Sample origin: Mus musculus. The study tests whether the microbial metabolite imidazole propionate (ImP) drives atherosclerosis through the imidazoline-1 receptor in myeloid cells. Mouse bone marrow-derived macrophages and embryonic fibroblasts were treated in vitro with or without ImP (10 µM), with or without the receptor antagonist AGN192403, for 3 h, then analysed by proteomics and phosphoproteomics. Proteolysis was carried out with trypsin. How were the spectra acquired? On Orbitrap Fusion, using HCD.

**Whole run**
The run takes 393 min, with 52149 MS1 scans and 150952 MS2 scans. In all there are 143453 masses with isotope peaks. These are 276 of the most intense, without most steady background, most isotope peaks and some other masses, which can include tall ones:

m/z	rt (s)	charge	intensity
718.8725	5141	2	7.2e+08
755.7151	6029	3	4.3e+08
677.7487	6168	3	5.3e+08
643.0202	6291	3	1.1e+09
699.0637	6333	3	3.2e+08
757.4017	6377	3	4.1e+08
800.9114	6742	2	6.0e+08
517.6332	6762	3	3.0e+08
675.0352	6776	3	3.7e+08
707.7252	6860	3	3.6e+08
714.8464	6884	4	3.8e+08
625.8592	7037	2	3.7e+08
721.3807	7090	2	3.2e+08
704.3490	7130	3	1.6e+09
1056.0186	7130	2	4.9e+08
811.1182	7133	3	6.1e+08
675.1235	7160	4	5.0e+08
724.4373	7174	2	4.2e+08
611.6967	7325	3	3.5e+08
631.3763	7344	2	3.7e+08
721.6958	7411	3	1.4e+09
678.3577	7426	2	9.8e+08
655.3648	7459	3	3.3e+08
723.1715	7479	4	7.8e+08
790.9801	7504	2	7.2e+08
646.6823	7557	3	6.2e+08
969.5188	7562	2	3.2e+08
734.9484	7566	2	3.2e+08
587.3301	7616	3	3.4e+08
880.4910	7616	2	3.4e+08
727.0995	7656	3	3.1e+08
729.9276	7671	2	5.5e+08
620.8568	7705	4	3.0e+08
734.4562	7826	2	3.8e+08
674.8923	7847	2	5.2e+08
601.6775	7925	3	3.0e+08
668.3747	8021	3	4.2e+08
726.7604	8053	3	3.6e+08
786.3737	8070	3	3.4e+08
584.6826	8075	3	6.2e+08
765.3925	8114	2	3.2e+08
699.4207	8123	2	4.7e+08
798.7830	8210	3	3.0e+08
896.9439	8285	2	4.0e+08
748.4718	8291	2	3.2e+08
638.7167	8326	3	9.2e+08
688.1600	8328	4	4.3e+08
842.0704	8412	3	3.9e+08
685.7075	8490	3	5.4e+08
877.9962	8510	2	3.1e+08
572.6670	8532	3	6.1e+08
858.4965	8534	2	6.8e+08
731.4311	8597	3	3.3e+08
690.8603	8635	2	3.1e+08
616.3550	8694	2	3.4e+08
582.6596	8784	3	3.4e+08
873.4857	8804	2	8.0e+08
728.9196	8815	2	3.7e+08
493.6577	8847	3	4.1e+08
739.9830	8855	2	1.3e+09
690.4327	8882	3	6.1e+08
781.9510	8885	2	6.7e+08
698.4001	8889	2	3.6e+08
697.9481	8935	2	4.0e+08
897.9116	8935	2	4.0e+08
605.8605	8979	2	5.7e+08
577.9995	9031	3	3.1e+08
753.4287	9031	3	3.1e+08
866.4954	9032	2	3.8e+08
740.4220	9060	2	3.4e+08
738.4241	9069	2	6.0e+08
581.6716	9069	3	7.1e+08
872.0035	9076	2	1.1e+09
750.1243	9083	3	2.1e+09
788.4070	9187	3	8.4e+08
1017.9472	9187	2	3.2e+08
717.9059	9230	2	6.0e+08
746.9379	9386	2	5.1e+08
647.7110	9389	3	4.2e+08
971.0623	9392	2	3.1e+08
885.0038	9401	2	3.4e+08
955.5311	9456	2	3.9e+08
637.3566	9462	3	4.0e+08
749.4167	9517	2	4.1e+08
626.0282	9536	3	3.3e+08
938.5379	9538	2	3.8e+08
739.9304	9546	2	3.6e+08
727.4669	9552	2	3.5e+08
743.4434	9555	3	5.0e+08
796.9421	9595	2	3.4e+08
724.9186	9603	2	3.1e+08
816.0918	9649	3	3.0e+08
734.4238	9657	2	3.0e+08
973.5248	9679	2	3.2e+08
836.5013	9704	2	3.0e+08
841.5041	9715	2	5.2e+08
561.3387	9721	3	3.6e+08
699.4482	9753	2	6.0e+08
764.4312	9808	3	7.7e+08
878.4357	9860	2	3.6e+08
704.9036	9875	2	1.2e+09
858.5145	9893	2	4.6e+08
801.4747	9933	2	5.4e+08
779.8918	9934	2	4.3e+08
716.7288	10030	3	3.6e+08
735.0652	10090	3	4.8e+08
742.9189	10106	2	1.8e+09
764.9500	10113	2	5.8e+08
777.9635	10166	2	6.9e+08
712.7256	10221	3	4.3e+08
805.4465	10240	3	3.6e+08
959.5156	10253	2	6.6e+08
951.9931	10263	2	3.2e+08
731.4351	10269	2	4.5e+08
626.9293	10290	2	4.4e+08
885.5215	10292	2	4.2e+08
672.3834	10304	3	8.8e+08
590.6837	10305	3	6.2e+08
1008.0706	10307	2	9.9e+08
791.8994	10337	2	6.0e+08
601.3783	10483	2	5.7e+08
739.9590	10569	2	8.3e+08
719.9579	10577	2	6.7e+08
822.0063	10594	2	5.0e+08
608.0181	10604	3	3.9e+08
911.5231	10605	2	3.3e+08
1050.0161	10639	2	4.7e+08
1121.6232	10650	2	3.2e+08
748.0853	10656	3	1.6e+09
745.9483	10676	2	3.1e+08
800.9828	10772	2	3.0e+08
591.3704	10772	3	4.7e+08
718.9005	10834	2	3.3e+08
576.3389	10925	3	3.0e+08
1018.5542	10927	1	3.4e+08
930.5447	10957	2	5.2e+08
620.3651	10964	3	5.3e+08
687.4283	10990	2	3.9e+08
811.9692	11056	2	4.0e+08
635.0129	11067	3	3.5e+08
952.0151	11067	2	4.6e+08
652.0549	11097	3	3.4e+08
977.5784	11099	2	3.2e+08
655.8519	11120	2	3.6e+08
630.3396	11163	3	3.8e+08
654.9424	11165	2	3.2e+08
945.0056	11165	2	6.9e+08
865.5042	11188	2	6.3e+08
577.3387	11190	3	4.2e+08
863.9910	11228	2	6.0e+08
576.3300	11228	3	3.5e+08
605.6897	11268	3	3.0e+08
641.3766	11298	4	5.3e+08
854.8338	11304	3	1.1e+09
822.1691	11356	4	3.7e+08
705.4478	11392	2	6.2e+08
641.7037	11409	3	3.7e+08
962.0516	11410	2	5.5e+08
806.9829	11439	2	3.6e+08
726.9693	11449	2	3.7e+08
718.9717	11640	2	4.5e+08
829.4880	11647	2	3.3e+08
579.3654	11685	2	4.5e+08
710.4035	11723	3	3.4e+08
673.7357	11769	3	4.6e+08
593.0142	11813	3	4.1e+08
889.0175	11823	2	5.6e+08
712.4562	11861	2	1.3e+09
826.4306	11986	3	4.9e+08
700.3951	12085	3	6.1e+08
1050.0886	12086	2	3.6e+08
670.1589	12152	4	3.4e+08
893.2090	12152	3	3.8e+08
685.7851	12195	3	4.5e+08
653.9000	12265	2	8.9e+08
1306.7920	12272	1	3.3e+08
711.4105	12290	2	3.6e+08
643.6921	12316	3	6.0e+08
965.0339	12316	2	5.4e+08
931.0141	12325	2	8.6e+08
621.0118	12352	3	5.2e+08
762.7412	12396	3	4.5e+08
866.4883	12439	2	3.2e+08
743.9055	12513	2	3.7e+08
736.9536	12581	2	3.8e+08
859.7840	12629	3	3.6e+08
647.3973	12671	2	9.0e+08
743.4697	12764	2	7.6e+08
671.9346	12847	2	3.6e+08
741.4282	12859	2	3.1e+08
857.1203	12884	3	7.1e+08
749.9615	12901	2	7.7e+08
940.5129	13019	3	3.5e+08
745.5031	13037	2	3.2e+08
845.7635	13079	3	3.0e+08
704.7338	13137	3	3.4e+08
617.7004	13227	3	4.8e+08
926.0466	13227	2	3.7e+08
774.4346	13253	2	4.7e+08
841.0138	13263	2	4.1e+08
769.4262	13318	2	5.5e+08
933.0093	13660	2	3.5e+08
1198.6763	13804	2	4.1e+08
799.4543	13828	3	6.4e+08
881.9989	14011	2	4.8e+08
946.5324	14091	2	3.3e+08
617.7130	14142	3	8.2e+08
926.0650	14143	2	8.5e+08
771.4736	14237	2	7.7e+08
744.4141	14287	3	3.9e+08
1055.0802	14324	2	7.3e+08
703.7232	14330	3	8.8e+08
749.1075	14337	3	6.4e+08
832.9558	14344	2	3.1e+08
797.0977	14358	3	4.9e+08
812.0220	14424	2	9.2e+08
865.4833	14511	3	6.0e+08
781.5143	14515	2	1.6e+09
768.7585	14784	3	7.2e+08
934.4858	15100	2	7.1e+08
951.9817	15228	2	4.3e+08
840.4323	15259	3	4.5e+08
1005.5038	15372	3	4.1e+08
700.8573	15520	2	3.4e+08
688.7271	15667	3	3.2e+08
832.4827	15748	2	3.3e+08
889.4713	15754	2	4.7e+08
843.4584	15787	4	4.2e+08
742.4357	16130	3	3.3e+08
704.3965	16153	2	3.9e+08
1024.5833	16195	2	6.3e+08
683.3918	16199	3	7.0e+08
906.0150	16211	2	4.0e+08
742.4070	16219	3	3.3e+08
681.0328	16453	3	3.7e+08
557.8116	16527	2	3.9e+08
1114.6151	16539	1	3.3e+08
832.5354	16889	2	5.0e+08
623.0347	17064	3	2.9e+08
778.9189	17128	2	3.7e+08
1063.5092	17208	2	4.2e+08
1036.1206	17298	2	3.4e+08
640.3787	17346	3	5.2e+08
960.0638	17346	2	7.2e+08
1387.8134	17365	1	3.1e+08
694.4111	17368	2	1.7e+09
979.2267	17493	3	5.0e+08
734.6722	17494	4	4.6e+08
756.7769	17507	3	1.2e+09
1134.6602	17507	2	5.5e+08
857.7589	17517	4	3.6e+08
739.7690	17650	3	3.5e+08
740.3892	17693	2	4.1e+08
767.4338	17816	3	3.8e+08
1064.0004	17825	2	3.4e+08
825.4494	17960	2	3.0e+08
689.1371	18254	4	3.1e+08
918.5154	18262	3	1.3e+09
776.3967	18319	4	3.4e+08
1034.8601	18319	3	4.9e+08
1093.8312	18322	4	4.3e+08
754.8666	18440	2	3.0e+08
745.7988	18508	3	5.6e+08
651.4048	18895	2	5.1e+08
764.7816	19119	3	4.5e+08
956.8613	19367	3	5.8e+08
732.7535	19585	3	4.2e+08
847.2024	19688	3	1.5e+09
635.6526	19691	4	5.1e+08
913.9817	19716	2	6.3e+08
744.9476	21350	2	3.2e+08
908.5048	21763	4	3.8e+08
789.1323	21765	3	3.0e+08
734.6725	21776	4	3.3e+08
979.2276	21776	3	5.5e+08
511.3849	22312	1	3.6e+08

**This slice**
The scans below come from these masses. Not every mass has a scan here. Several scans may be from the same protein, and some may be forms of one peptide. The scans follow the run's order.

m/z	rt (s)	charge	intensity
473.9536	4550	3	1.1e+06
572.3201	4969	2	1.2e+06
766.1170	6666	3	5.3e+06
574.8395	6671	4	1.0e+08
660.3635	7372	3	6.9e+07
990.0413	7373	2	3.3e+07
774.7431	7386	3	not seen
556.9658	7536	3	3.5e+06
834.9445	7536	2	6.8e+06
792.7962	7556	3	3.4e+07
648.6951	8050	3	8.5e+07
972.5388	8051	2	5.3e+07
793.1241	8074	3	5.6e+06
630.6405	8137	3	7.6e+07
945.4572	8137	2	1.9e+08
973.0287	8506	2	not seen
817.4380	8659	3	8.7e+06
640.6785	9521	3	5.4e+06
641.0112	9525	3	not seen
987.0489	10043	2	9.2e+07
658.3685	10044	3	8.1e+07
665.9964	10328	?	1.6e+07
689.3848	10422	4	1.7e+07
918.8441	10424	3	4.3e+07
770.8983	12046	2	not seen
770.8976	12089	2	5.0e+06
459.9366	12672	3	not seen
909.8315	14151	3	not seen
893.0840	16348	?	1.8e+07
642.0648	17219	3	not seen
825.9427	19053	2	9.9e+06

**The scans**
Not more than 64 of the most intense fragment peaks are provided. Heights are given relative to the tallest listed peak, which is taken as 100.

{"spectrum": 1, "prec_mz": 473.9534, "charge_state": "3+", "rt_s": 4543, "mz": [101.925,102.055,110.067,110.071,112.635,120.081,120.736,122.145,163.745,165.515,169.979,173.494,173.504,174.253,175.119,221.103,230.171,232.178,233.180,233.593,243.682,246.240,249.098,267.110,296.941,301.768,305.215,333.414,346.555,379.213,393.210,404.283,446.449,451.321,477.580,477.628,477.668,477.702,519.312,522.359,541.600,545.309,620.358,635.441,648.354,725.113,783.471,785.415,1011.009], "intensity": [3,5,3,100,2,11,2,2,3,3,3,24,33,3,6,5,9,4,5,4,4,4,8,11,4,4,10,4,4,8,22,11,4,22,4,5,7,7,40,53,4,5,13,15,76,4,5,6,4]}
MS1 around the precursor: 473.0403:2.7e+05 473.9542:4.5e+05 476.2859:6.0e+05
Fragment matches: 102.055 E immonium; 110.071 H immonium; 249.098 int(EH-H2O); 267.110 int(EH); 305.215 whole tag; 393.210 b4++; 404.283 b1; 451.321 y1; 519.312 b2; 522.359 y2; 620.358 a3; 635.441 y3; 648.354 b3; 785.415 b4
Match: [TMTpro]-VDEHLAK[TMTpro]
Est. probability: 99%
Could also be: -

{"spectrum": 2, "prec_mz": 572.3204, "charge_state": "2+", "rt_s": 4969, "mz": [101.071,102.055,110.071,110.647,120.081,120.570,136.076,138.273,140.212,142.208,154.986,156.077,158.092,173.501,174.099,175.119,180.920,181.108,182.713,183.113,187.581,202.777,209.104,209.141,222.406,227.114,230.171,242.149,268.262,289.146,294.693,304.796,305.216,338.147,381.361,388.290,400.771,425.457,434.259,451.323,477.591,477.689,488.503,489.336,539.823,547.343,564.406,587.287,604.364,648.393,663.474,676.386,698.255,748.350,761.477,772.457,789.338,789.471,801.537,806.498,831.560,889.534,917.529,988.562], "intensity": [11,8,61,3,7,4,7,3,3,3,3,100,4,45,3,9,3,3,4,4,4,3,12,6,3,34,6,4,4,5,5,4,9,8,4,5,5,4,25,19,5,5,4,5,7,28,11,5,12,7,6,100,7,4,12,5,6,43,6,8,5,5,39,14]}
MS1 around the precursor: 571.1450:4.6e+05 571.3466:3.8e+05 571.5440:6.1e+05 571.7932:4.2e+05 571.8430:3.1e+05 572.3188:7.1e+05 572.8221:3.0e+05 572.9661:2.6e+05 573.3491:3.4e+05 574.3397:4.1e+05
Fragment matches: 101.071 Q immonium; 102.055 E immonium; 110.071 H immonium; 156.077 y1; 209.104 y2-H2O; 227.114 y2; 242.149 int(IQ); 305.216 whole tag; 338.147 y3-NH3; 434.259 b1; 547.343 b2; 648.393 a3; 676.386 b3; 761.477 a4; 789.471 b4; 889.534 a5; 917.529 b5; 988.562 b6
Match: [TMTpro]-EIEIQAH
Est. probability: 98%
Could also be: -

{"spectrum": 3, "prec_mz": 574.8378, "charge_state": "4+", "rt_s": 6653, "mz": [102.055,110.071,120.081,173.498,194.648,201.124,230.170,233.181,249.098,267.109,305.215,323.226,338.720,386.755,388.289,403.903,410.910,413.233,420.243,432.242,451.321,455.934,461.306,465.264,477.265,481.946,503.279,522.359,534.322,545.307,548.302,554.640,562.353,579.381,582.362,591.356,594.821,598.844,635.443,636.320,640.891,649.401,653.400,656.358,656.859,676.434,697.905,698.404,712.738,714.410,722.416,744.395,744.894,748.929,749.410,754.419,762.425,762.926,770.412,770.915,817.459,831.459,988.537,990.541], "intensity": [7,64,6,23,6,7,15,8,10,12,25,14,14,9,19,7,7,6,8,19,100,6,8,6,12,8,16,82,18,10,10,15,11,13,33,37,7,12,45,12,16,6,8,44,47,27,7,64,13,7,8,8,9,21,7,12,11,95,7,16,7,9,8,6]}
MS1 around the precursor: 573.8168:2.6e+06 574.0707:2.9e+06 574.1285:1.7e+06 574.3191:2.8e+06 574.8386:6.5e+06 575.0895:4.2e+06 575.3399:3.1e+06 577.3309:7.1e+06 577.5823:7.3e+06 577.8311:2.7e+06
Compared with scan 1, this peptide measures about 876.48 Da heavier. Recurring here: that scan's y1, y2 and y3. Moved by the same mass, divided by the ion's charge: scan 1's b4++ to 831.459 (b9++ here).
Fragment matches: 102.055 E immonium; 110.071 H immonium; 201.124 int(SL); 249.098 int(EH-H2O); 267.109 int(EH); 305.215 whole tag; 386.755 y4++; 420.243 b1; 451.321 y1; 522.359 y2; 554.640 b9+++; 591.356 b5++; 635.443 y3; 636.320 b3; 640.891 b6++; 698.404 b7++; 754.419 b8-NH3++; 762.926 b8++; 831.459 b9++
Match: [TMTpro]-DESLK[TMTpro]VDEHLAK[TMTpro]
Est. probability: 99%
Could also be: -

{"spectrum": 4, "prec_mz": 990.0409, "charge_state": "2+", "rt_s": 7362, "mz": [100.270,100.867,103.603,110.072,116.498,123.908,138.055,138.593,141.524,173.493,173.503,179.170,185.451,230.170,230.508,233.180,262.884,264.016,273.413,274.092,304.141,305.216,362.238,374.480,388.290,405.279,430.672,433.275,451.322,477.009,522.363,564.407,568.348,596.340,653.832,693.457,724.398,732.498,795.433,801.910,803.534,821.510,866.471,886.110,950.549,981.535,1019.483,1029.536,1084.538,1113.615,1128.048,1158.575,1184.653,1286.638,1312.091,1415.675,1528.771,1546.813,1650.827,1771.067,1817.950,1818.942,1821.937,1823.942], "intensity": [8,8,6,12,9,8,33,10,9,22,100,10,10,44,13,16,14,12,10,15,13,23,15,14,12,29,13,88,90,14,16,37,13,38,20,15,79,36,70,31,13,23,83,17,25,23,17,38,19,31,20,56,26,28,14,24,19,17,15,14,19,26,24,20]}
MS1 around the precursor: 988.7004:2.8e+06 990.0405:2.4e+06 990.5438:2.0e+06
Fragment matches: 305.216 whole tag; 405.279 a1; 433.275 b1; 451.322 y1; 564.407 y2; 568.348 a2; 596.340 b2; 693.457 y3; 724.398 b3; 795.433 b4; 821.510 y4; 866.471 b5; 950.549 y5; 981.535 precursor-NH3++; 1029.536 b6; 1113.615 y6; 1158.575 b7; 1184.653 y7; 1286.638 b8; 1415.675 b9; 1528.771 b10; 1546.813 y10
Match: [TMTpro]-QYQAAYEQELK[TMTpro]
Est. probability: 99%
Could also be: -

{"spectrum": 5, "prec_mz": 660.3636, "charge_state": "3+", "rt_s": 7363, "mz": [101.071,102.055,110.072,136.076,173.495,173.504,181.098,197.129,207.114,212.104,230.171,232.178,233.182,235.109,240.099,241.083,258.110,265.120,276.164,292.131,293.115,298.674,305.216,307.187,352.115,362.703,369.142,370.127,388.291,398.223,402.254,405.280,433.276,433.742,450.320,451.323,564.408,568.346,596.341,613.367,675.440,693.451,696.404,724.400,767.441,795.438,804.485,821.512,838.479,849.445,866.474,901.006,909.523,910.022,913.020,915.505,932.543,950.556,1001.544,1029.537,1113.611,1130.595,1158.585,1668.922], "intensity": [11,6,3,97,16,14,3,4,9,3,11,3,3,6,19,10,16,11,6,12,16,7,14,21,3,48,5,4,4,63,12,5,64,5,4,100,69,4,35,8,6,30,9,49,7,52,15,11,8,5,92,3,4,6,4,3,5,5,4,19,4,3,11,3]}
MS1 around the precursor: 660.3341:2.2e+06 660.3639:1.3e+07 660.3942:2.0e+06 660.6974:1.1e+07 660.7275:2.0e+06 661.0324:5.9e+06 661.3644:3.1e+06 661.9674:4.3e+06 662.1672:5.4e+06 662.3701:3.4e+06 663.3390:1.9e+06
Same neutral mass as scan 4, in a different charge state and at about the same time. Shared peaks include scan 4's b6, b7, y1, y2, y3, y4, y5 and y6.
Fragment matches: 101.071 Q immonium; 102.055 E immonium; 136.076 Y immonium; 207.114 int(AY-CO); 235.109 int(AY); 240.099 int(EQ-H2O); 258.110 int(EQ); 265.120 int(YE-CO); 292.131 int(YQ); 293.115 int(YE); 305.216 whole tag; 402.254 y4-H2O++; 405.280 a1; 433.276 b1; 451.323 y1; 564.408 y2; 568.346 a2; 596.341 b2; 675.440 y3-H2O; 693.451 y3; 696.404 a3; 724.400 b3; 767.441 a4; 795.438 b4; 804.485 y4-NH3; 821.512 y4; 838.479 a5; 849.445 b5-NH3; 866.474 b5; 932.543 y5-H2O; 950.556 y5; 1001.544 a6; 1029.537 b6; 1113.611 y6; 1130.595 a7; 1158.585 b7
Match: [TMTpro]-QYQAAYEQELK[TMTpro]
Est. probability: 99%
Could also be: -

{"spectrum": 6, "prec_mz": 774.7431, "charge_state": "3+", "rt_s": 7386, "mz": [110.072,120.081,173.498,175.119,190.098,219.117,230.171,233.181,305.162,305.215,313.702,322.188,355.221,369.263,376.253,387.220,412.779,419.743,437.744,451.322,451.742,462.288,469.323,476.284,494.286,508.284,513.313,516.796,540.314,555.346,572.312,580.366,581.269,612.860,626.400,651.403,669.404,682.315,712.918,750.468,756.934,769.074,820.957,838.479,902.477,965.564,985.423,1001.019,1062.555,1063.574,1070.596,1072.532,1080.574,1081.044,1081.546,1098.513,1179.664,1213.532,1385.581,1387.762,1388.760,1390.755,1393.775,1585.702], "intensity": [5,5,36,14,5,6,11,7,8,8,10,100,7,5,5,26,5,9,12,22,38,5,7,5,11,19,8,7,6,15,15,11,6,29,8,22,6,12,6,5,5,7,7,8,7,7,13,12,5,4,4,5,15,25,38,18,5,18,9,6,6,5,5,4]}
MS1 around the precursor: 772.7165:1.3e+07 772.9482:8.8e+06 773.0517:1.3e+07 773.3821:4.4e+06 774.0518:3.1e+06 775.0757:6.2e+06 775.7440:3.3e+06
Fragment matches: 120.081 F immonium; 175.119 y1; 305.162 y2-NH3; 305.215 whole tag; 322.188 y2; 369.263 b1++; 412.779 b2++; 469.323 b3++; 555.346 b5++; 581.269 y5; 612.860 b6++; 669.404 b7++; 682.315 y6; 712.918 b8++; 769.074 precursor-NH3+++; 820.957 b10++; 985.423 y9; 1001.019 b14++; 1098.513 y10; 1213.532 y11; 1385.581 y13; 1585.702 y15
Match: [TMTpro]-K[TMTpro]SLGDDISSETSGDFR
Est. probability: 99%
Could also be: -

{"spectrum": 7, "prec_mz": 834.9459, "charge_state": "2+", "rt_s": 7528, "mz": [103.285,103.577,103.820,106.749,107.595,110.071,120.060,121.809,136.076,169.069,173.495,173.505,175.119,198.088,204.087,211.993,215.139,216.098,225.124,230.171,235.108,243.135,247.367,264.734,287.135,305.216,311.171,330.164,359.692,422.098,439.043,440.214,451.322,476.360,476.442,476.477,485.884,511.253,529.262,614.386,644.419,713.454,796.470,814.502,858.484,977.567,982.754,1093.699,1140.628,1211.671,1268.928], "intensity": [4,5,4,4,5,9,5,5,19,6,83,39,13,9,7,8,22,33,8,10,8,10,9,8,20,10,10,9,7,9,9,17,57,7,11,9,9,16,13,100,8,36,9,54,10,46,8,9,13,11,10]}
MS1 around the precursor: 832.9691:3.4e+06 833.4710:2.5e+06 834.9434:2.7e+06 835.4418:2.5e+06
Fragment matches: 136.076 Y immonium; 198.088 int(SQ-H2O); 215.139 a2; 216.098 int(SQ); 225.124 b2-H2O; 235.108 int(AY); 243.135 b2; 287.135 int(SQA); 305.216 whole tag; 330.164 b3; 440.214 b4-H2O; 451.322 y1; 511.253 b5-H2O; 529.262 b5; 614.386 y2; 713.454 y3; 814.502 y4; 977.567 y5; 1140.628 y6; 1211.671 y7
Match: EISQAYYTVYK[TMTpro]
Est. probability: 99%
Could also be: -

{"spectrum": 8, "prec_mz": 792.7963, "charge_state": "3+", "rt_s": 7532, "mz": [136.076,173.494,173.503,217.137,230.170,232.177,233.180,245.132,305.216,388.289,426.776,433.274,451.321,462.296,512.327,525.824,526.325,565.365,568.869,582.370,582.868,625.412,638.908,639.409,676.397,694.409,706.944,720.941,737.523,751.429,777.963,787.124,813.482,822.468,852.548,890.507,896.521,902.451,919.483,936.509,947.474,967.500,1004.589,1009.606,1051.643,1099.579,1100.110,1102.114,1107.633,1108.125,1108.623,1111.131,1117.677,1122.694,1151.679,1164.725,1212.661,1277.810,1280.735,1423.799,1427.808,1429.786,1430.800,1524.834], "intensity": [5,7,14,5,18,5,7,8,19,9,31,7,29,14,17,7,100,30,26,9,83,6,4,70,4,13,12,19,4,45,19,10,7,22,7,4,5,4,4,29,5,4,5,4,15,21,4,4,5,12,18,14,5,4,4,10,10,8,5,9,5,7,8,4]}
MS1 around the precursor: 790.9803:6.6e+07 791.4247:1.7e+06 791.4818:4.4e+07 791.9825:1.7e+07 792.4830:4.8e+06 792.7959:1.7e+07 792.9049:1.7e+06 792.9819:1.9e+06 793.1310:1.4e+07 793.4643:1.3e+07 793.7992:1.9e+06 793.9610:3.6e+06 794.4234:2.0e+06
Fragment matches: 136.076 Y immonium; 305.216 whole tag; 426.776 b2++; 451.321 y1; 462.296 b3++; 526.325 b4++; 565.365 y2; 582.868 b5++; 639.409 b6++; 676.397 y3-H2O; 694.409 y3; 720.941 b7++; 737.523 b1; 751.429 y4; 777.963 b8++; 787.124 precursor-NH3+++; 813.482 b9++; 822.468 y5; 852.548 b2; 919.483 y6-NH3; 936.509 y6; 1051.643 b4; 1099.579 y7; 1164.725 b5; 1212.661 y8; 1277.810 b6; 1524.834 y11
Match: [TMTpro]-K[TMTpro]DAQILYNAGENK[TMTpro]
Est. probability: 99%
Could also be: -

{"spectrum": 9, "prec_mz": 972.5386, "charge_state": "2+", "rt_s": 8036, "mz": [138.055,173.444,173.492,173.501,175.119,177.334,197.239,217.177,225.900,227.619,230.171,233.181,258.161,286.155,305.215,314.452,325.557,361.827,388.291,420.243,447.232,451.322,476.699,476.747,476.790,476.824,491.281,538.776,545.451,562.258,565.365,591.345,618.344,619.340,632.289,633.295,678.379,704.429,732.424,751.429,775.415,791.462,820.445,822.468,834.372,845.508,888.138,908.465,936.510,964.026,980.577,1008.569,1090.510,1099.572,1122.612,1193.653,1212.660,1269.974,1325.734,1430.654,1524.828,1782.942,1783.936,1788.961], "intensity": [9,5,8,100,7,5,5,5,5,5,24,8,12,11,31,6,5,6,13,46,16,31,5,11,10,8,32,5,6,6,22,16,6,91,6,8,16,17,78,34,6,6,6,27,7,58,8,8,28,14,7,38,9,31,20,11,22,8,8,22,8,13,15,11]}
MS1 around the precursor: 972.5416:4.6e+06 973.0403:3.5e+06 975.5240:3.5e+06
Relative to scan 8, this peptide measures about 432.30 Da lighter. Recurring here: scan 8's y1, y2, y4, y5, y6, y7, y8 and y11. Shifted by that mass: scan 8's b2 to 420.243 (b1 here), b4 to 619.340 (b3 here), b5 to 732.424 (b4 here), b6 to 845.508 (b5 here).
Fragment matches: 305.215 whole tag; 420.243 b1; 451.322 y1; 491.281 b2; 565.365 y2; 591.345 a3; 619.340 b3; 704.429 a4; 732.424 b4; 751.429 y4; 822.468 y5; 845.508 b5; 936.510 y6; 964.026 precursor-NH3++; 980.577 a6; 1008.569 b6; 1099.572 y7; 1122.612 b7; 1193.653 b8; 1212.660 y8; 1325.734 y9; 1524.828 y11
Match: [TMTpro]-DAQILYNAGENK[TMTpro]
Est. probability: 99%
Could also be: -

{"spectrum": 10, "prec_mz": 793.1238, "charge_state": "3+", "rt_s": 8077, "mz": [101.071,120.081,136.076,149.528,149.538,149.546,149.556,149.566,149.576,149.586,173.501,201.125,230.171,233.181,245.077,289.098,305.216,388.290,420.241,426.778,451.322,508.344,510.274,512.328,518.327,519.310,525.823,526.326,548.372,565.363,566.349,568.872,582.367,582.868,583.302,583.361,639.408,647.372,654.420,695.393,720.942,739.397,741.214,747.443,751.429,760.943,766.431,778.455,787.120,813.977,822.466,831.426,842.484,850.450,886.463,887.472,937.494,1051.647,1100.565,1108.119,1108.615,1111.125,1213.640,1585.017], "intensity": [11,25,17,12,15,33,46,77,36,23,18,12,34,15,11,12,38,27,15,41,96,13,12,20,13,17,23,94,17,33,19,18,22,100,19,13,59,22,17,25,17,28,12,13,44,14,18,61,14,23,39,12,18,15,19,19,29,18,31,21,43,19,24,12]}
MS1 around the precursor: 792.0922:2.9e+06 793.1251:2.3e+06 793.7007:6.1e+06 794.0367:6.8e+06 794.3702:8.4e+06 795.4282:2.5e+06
Compared with scan 8, the neutral mass is about 0.98 Da heavier. Recurring here: scan 8's b4++, b5++, b6++, b7++, y1, y2, y4 and y5. Shifted by that mass, divided by the ion's charge: scan 8's b8++ to 778.455, b9++ to 813.977, y6 to 937.494, y7 to 1100.565, y8 to 1213.640.
Fragment matches: 101.071 Q immonium; 136.076 Y immonium; 305.216 whole tag; 426.778 b2++; 451.322 y1; 526.326 b4++; 565.363 y2; 582.868 b5++; 639.408 b6++; 720.942 b7++; 751.429 y4; 778.455 b8++; 787.120 precursor-H2O+++; 813.977 b9++; 822.466 y5; 842.484 b10++; 937.494 y6; 1051.647 b4; 1100.565 y7; 1213.640 y8
Match: [TMTpro]-K[TMTpro]DAQILYN[Deamidated]AGENK[TMTpro]
Est. probability: 99%
Could also be: -

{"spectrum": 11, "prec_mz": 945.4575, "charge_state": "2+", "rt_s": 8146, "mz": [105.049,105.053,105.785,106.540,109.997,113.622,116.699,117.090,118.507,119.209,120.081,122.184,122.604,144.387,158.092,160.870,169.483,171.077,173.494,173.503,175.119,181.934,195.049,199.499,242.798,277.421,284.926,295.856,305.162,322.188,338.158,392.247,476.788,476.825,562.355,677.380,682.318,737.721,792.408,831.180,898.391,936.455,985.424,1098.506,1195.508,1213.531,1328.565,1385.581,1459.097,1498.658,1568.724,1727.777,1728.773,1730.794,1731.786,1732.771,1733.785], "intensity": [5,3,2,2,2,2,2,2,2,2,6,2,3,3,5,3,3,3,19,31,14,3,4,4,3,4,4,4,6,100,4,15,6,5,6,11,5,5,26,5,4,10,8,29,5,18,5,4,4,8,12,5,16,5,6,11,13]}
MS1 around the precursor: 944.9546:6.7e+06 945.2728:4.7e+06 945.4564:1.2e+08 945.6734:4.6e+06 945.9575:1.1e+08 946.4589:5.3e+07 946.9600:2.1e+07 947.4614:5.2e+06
Compared with scan 6, the neutral mass is about 432.31 Da lighter. Shared peaks include that scan's y1, y2, y6, y9, y10, y11 and y13.
Fragment matches: 120.081 F immonium; 158.092 y1-NH3; 175.119 y1; 305.162 y2-NH3; 322.188 y2; 392.247 b1; 562.355 b3; 677.380 b4; 682.318 y6; 792.408 b5; 898.391 y8; 936.455 precursor-H2O++; 985.424 y9; 1098.506 y10; 1213.531 y11; 1328.565 y12; 1385.581 y13; 1498.658 y14; 1568.724 b13
Match: [TMTpro]-SLGDDISSETSGDFR
Est. probability: 99%
Could also be: -

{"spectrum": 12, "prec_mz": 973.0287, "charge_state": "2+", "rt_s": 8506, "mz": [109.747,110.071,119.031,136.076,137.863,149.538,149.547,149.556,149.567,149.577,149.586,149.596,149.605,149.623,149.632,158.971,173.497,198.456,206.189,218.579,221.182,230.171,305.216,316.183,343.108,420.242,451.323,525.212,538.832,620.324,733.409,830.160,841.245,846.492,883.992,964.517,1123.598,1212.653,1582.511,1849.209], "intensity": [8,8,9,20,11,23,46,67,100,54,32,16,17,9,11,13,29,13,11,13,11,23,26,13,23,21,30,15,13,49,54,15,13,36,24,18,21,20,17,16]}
Relative to scan 9, the neutral mass is about 0.98 Da heavier. Recurring here: scan 9's b1, y1 and y8. Shifted by that mass: scan 9's b3 to 620.324, b4 to 733.409, b5 to 846.492, b7 to 1123.598.
Fragment matches: 136.076 Y immonium; 305.216 whole tag; 420.242 b1; 451.323 y1; 620.324 b3; 733.409 b4; 846.492 b5; 964.517 precursor-NH3++; 1123.598 b7; 1212.653 y8
Match: [TMTpro]-DAQ[Deamidated]ILYNAGENK[TMTpro]
Est. probability: 98%
Could also be: -

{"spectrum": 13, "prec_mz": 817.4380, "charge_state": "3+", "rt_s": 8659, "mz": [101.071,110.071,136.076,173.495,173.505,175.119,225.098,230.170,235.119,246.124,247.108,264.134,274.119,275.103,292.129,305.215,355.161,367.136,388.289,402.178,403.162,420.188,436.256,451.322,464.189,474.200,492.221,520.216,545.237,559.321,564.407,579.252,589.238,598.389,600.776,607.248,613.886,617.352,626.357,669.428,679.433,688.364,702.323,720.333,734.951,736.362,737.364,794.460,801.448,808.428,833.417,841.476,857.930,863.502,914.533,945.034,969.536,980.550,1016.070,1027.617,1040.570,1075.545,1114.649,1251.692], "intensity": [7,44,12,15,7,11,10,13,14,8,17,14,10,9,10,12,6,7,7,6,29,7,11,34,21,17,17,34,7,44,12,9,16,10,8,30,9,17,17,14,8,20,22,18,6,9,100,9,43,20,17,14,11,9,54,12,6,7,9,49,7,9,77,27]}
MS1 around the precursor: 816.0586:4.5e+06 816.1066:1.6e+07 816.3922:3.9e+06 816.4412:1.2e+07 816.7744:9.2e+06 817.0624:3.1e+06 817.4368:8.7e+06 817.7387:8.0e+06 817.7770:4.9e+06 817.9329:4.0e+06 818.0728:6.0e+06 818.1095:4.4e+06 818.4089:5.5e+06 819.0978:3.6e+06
Fragment matches: 101.071 a1; 136.076 Y immonium; 264.134 a2; 274.119 b2-H2O; 275.103 b2-NH3; 292.129 b2; 305.215 whole tag; 402.178 b3-H2O; 403.162 b3-NH3; 420.188 b3; 451.322 y1; 474.200 b4-NH3; 545.237 b5-NH3; 564.407 y2; 613.886 y5++; 679.433 y3; 734.951 y7++; 794.460 y4; 863.502 y9++; 945.034 y10++; 980.550 y11++; 1016.070 y12++
Match: QYQAAYEQELK[TMTpro]DDLK[TMTpro]
Est. probability: 99%
Could also be: -

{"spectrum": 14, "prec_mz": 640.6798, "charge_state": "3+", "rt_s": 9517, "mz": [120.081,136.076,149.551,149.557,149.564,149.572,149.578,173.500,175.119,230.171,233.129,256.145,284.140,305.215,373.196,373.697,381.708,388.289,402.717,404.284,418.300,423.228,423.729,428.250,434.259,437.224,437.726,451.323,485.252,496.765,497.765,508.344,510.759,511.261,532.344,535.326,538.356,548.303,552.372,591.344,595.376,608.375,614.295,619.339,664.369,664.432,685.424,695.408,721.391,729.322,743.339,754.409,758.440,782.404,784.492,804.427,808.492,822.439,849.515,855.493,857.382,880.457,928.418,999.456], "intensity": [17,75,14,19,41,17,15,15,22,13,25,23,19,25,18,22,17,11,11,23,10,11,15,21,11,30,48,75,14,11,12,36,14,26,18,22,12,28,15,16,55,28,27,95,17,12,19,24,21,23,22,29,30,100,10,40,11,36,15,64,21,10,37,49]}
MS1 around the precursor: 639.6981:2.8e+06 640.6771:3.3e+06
Fragment matches: 136.076 Y immonium; 305.215 whole tag; 428.250 y5++; 434.259 b1; 451.323 y1; 538.356 y2; 548.303 b2; 591.344 a3; 595.376 y3; 619.339 b3; 754.409 a4; 758.440 y4; 782.404 b4; 855.493 y5
Match: [TMTpro]-ENAYPWPYGSK[TMTpro]
Est. probability: 99%
Could also be: -

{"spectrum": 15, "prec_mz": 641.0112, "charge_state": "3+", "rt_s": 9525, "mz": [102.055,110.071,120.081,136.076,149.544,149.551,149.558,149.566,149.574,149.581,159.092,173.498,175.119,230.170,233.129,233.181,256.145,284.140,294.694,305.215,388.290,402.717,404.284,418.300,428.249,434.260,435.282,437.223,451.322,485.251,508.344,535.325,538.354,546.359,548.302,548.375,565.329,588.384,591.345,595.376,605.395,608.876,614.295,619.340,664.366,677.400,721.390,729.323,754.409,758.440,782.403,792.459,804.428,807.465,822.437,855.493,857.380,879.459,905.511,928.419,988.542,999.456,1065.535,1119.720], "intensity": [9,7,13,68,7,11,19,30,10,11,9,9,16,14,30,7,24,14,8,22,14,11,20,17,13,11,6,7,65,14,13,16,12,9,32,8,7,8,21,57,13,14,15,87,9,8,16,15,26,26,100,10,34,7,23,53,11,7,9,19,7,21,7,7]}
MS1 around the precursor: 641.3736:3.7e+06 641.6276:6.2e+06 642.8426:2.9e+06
Fragment matches: 102.055 E immonium; 136.076 Y immonium; 159.092 W immonium; 256.145 int(PW-CO); 284.140 int(PW); 305.215 whole tag; 428.249 y5++; 434.260 b1; 451.322 y1; 538.354 y2; 548.302 b2; 591.345 a3; 595.376 y3; 619.340 b3; 754.409 a4; 758.440 y4; 782.403 b4; 855.493 y5; 879.459 b5; 1065.535 b6
Match: [TMTpro]-ENAYPWPYGSK[TMTpro] as its M+1 isotope
Est. probability: 99%
Could also be: -

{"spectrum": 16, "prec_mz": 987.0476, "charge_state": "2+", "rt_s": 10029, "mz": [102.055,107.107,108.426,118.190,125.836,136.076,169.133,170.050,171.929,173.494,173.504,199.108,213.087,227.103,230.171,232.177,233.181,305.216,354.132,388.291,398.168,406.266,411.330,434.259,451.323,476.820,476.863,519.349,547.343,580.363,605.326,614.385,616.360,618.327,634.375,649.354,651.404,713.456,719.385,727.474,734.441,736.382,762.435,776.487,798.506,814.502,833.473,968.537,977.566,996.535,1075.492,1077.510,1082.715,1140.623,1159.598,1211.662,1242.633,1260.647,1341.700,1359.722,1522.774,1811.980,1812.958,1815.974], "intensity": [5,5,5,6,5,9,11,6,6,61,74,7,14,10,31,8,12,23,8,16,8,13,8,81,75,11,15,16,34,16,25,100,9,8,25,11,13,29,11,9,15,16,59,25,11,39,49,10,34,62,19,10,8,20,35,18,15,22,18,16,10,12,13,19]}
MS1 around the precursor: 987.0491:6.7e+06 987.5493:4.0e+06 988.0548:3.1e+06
Compared with scan 7, this peptide measures about 304.20 Da heavier. Shared peaks include that scan's y1, y2, y3, y4, y5, y6 and y7. Moved by the same mass: that scan's b2 to 547.343, b3 to 634.375, b5 to 833.473.
Fragment matches: 102.055 E immonium; 136.076 Y immonium; 305.216 whole tag; 406.266 a1; 434.259 b1; 451.323 y1; 519.349 a2; 547.343 b2; 614.385 y2; 616.360 b3-H2O; 634.375 b3; 713.456 y3; 734.441 a4; 762.435 b4; 814.502 y4; 833.473 b5; 968.537 a6; 977.566 y5; 996.535 b6; 1140.623 y6; 1159.598 b7; 1211.662 y7; 1242.633 b8-H2O; 1260.647 b8; 1341.700 b9-H2O; 1359.722 b9; 1522.774 b10
Match: [TMTpro]-EISQAYYTVYK[TMTpro]
Est. probability: 99%
Could also be: -
Apparently also in the isolation window: [TMTpro]-GSAESPDEGITTTEGEGEC[Carbamidomethyl]EQTPEELEPVEK[TMTpro], charge 4, m/z 986.47; its peaks: 580.363 y2; 649.354 b4; 736.382 b5; 776.487 y4; 1077.510 b8

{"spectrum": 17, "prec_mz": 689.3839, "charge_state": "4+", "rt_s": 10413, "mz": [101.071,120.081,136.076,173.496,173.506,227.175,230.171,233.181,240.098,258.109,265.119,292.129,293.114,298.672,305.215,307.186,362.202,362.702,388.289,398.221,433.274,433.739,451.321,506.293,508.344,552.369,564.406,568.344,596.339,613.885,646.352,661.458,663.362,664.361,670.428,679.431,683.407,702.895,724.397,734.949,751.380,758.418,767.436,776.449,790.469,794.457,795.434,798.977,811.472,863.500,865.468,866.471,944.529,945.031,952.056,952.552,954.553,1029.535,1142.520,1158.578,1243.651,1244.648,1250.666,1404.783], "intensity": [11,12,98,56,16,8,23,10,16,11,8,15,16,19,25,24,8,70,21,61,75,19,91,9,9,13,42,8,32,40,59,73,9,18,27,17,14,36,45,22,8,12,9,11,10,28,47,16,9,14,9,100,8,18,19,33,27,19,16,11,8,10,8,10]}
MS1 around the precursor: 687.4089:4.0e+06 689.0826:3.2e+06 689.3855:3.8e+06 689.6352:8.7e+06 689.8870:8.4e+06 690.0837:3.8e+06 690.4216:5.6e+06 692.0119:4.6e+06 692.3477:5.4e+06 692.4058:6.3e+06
Against scan 13, the neutral mass is about 304.21 Da heavier. The peaks in common include scan 13's y1, y2, y3, y4, y5++, y7++, y9++ and y10++. Moved by the same mass: scan 13's b2 to 596.339, b3 to 724.397.
Fragment matches: 101.071 Q immonium; 136.076 Y immonium; 240.098 int(EQ-H2O); 258.109 int(EQ); 265.119 int(YE-CO); 292.129 int(YQ); 293.114 int(YE); 305.215 whole tag; 433.274 b1; 451.321 y1; 564.406 y2; 568.344 a2; 596.339 b2; 613.885 y5++; 663.362 int(K[TMTpro]DD); 670.428 y6++; 679.431 y3; 724.397 b3; 734.949 y7++; 767.436 a4; 776.449 y4-H2O; 790.469 y8-NH3++; 794.457 y4; 795.434 b4; 798.977 y8++; 863.500 y9++; 866.471 b5; 945.031 y10++; 1029.535 b6; 1158.578 b7
Match: [TMTpro]-QYQAAYEQELK[TMTpro]DDLK[TMTpro]
Est. probability: 99%
Could also be: -

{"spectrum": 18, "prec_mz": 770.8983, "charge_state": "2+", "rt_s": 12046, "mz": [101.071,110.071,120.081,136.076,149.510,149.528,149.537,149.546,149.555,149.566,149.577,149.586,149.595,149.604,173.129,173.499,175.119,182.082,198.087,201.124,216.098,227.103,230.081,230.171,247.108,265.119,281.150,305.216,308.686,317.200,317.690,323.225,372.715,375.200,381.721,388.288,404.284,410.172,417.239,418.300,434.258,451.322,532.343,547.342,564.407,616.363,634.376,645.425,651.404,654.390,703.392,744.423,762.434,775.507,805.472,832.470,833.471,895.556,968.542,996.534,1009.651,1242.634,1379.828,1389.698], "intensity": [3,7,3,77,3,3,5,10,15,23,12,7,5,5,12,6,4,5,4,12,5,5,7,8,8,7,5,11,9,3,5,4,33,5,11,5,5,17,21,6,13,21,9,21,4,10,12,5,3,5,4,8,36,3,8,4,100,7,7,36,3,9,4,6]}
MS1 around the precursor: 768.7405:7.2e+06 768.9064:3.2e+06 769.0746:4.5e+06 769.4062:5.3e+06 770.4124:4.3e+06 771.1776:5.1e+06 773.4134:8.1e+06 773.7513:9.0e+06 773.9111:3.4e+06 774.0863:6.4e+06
Against scan 16, this peptide measures about 432.30 Da lighter. Shared peaks include that scan's b1, b2, b3, b4, b5 and b6. Moved by the same mass: scan 16's y2 to 182.082 (y1 here), y3 to 281.150 (y2 here).
Fragment matches: 101.071 Q immonium; 136.076 Y immonium; 173.129 int(IS-CO); 182.082 y1; 198.087 int(SQ-H2O); 201.124 int(IS); 216.098 int(SQ); 247.108 int(YT-H2O); 265.119 int(YT); 281.150 y2; 305.216 whole tag; 434.258 b1; 547.342 b2; 616.363 b3-H2O; 634.376 b3; 744.423 b4-H2O; 762.434 b4; 805.472 a5; 833.471 b5; 968.542 a6; 996.534 b6; 1242.634 b8-H2O
Match: [TMTpro]-EISQAYYTVY
Est. probability: 99%
Could also be: -

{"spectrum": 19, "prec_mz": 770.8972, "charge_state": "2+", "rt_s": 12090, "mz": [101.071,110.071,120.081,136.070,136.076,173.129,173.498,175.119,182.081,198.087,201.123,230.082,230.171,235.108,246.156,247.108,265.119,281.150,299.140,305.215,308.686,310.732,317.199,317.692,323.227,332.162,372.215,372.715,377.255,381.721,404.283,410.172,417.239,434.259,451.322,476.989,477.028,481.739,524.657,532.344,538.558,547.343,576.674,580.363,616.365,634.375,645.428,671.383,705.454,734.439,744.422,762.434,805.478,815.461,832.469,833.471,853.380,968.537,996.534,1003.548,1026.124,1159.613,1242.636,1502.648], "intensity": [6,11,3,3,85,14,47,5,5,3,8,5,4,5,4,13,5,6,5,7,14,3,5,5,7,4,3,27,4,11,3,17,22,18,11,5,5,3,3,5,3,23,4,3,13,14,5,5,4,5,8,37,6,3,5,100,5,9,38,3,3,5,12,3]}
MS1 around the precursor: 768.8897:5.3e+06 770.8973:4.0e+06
The same precursor as scan 18. Recurring here: that scan's b1, b2, b3, b4, b5, b6, y1 and y2.
Fragment matches: 101.071 Q immonium; 136.076 Y immonium; 173.129 int(IS-CO); 182.081 y1; 201.123 int(IS); 235.108 int(AY); 247.108 int(YT-H2O); 265.119 int(YT); 281.150 y2; 305.215 whole tag; 434.259 b1; 547.343 b2; 616.365 b3-H2O; 634.375 b3; 734.439 a4; 744.422 b4-H2O; 762.434 b4; 805.478 a5; 815.461 b5-H2O; 833.471 b5; 968.537 a6; 996.534 b6; 1242.636 b8-H2O
Match: [TMTpro]-EISQAYYTVY
Est. probability: 99%
Could also be: -

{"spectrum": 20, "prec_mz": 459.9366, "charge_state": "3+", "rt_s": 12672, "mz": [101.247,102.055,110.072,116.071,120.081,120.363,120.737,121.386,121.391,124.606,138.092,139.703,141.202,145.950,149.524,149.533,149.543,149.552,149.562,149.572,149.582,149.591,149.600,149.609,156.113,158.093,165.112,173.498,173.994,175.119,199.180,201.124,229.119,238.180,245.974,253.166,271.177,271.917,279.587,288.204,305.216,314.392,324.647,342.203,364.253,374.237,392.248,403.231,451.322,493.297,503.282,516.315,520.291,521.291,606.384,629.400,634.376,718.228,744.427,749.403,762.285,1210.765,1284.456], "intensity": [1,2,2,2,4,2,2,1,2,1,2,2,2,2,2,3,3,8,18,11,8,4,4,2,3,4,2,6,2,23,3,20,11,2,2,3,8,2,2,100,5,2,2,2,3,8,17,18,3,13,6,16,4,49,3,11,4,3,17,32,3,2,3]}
Fragment matches: 102.055 E immonium; 158.093 y1-NH3; 175.119 y1; 201.124 int(ID-CO); 229.119 int(ID); 271.177 y2-NH3; 288.204 y2; 305.216 whole tag; 342.203 int(IDL); 364.253 a1; 392.248 b1; 403.231 y3; 493.297 a2; 503.282 b2-H2O; 516.315 y4; 521.291 b2; 606.384 a3; 629.400 y5; 634.376 b3; 744.427 y6; 749.403 b4
Match: [TMTpro]-SEIDLLDIR
Est. probability: 65%
Could also be: [TMTpro]-SELDLLDIR, probability 35%

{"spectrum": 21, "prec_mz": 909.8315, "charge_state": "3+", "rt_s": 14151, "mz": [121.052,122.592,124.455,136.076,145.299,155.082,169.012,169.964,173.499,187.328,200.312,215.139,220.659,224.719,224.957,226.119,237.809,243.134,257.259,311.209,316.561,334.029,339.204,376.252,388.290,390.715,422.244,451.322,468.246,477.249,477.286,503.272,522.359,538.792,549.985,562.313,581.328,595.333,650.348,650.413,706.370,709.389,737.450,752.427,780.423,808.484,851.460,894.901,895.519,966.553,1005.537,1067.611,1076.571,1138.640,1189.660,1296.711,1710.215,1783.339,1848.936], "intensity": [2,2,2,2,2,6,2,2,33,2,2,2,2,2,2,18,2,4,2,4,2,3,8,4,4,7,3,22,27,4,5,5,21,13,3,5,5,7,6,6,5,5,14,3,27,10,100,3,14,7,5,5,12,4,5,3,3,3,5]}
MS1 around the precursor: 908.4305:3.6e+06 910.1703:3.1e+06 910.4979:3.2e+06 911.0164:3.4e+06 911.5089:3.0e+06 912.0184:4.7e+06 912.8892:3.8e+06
Fragment matches: 155.082 int(PG); 215.139 int(LE-CO); 226.119 int(APG); 243.134 int(LE); 339.204 int(PGAL); 376.252 b1; 451.322 y1; 468.246 int(PGALE); 522.359 y2; 562.313 b3; 581.328 int(PGALEL); 650.413 y3; 709.389 b4; 737.450 y4; 752.427 a5; 780.423 b5; 808.484 y5; 851.460 b6; 895.519 y6; 966.553 y7; 1005.537 b8; 1067.611 y8; 1076.571 b9; 1138.640 y9; 1189.660 b10; 1296.711 y11
Match: [TMTpro]-AGEFAAPGALELSAATASASQAK[TMTpro]
Est. probability: 99%
Could also be: -

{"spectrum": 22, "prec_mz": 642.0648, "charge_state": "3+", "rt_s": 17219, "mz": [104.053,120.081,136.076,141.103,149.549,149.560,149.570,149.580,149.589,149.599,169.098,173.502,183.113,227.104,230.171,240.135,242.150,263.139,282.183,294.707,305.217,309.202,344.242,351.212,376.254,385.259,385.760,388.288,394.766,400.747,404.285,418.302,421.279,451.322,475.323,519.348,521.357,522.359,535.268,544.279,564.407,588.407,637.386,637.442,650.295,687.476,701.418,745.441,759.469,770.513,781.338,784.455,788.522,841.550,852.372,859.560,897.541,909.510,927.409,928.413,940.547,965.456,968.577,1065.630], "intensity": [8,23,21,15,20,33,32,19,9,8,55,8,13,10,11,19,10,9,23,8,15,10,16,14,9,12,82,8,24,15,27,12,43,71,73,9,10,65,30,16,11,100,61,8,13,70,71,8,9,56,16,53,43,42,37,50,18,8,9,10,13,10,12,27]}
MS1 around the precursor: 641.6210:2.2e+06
Fragment matches: 120.081 F immonium; 141.103 int(AP-CO); 169.098 int(AP); 240.135 int(APA); 282.183 int(PAL); 305.217 whole tag; 404.285 b1; 451.322 y1; 475.323 b2; 522.359 y2; 544.279 int(PALFD); 588.407 b3; 637.386 y3; 687.476 b4; 770.513 b5-H2O; 784.455 y4; 788.522 b5; 841.550 b6-H2O; 859.560 b6; 897.541 y5; 968.577 y6; 1065.630 y7
Match: [TMTpro]-VALVTAPALFDAK[TMTpro]
Est. probability: 99%
Could also be: -

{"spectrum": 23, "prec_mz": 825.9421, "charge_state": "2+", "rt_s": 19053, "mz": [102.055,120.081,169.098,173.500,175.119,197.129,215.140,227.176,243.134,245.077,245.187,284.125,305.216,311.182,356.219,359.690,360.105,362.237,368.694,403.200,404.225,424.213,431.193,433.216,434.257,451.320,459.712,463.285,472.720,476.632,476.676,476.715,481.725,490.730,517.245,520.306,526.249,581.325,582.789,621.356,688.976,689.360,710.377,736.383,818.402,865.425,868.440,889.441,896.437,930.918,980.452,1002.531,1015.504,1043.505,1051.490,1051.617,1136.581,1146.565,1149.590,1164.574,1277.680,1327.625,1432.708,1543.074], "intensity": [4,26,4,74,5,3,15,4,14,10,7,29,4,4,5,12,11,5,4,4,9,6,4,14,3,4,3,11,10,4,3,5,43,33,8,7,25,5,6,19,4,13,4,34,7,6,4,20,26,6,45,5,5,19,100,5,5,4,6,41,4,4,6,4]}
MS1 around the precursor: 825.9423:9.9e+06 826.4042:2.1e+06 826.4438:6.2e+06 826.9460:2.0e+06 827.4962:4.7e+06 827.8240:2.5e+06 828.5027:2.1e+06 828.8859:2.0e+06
Fragment matches: 102.055 E immonium; 227.176 y2-H2O; 245.187 y2; 305.216 whole tag; 356.219 y3-H2O; 360.105 int(DED); 362.237 b1; 463.285 b2; 520.306 b3; 621.356 b4; 736.383 b5; 865.425 b6; 980.452 b7; 1051.490 b8; 1136.581 a9; 1146.565 b9-H2O; 1164.574 b9
Match: [TMTpro]-GTGTDEDALIEIL
Est. probability: 99%
Could also be: -

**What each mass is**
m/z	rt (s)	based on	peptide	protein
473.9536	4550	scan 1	[TMTpro]-VDEHLAK[TMTpro]	Anxa3
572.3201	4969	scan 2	[TMTpro]-EIEIQAH	Aurkb
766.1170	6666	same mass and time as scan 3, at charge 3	[TMTpro]-DESLK[TMTpro]VDEHLAK[TMTpro]	Anxa3
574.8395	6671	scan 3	[TMTpro]-DESLK[TMTpro]VDEHLAK[TMTpro]	Anxa3
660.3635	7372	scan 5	[TMTpro]-QYQAAYEQELK[TMTpro]	Anxa3
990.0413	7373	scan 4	[TMTpro]-QYQAAYEQELK[TMTpro]	Anxa3
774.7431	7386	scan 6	[TMTpro]-K[TMTpro]SLGDDISSETSGDFR	Anxa3
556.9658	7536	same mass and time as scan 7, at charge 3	EISQAYYTVYK[TMTpro]	Anxa3
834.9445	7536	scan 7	EISQAYYTVYK[TMTpro]	Anxa3
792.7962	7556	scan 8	[TMTpro]-K[TMTpro]DAQILYNAGENK[TMTpro]	Anxa3
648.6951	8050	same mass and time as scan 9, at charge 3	[TMTpro]-DAQILYNAGENK[TMTpro]	Anxa3
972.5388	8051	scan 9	[TMTpro]-DAQILYNAGENK[TMTpro]	Anxa3
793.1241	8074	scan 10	[TMTpro]-K[TMTpro]DAQILYN[Deamidated]AGENK[TMTpro]	Anxa3
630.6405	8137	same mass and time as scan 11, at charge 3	[TMTpro]-SLGDDISSETSGDFR	Anxa3
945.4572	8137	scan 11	[TMTpro]-SLGDDISSETSGDFR	Anxa3
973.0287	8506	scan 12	[TMTpro]-DAQ[Deamidated]ILYNAGENK[TMTpro]	Anxa3
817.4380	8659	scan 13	QYQAAYEQELK[TMTpro]DDLK[TMTpro]	Anxa3
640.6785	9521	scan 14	[TMTpro]-ENAYPWPYGSK[TMTpro]	Aurkb
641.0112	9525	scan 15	[TMTpro]-ENAYPWPYGSK[TMTpro] as its M+1 isotope	Aurkb
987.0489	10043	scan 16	[TMTpro]-EISQAYYTVYK[TMTpro]	Anxa3
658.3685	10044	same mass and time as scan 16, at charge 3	[TMTpro]-EISQAYYTVYK[TMTpro]	Anxa3
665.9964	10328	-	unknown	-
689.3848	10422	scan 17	[TMTpro]-QYQAAYEQELK[TMTpro]DDLK[TMTpro]	Anxa3
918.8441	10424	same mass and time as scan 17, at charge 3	[TMTpro]-QYQAAYEQELK[TMTpro]DDLK[TMTpro]	Anxa3
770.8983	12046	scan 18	[TMTpro]-EISQAYYTVY	Anxa3
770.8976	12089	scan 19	[TMTpro]-EISQAYYTVY	Anxa3
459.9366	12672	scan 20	[TMTpro]-SEIDLLDIR (I or L uncertain)	Anxa3 (or a close relative)
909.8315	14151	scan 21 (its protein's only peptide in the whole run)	[TMTpro]-AGEFAAPGALELSAATASASQAK[TMTpro]	Dcaf10 (rests on one peptide)
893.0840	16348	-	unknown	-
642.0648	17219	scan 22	[TMTpro]-VALVTAPALFDAK[TMTpro]	Anxa3
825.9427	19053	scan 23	[TMTpro]-GTGTDEDALIEIL	Anxa3

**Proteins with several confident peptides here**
- Scans 1, 3, 4, 5, 6, 7, 8, 9, 10, 11, 12, 13, 16, 17, 18, 19, 20, 22 and 23: 13 peptides of Annexin A3 (Anxa3, O35639). These scans cover residues 59-73, 85-97, 105-117, 127-153, 165-189 and 280-288 of its 323 residues. 1 of the peptides could also come from a close relative.
- Scans 2, 14 and 15: 2 peptides of Aurora kinase B (Aurkb, O70126). These scans cover residues 5-15 and 130-136 of its 345 residues.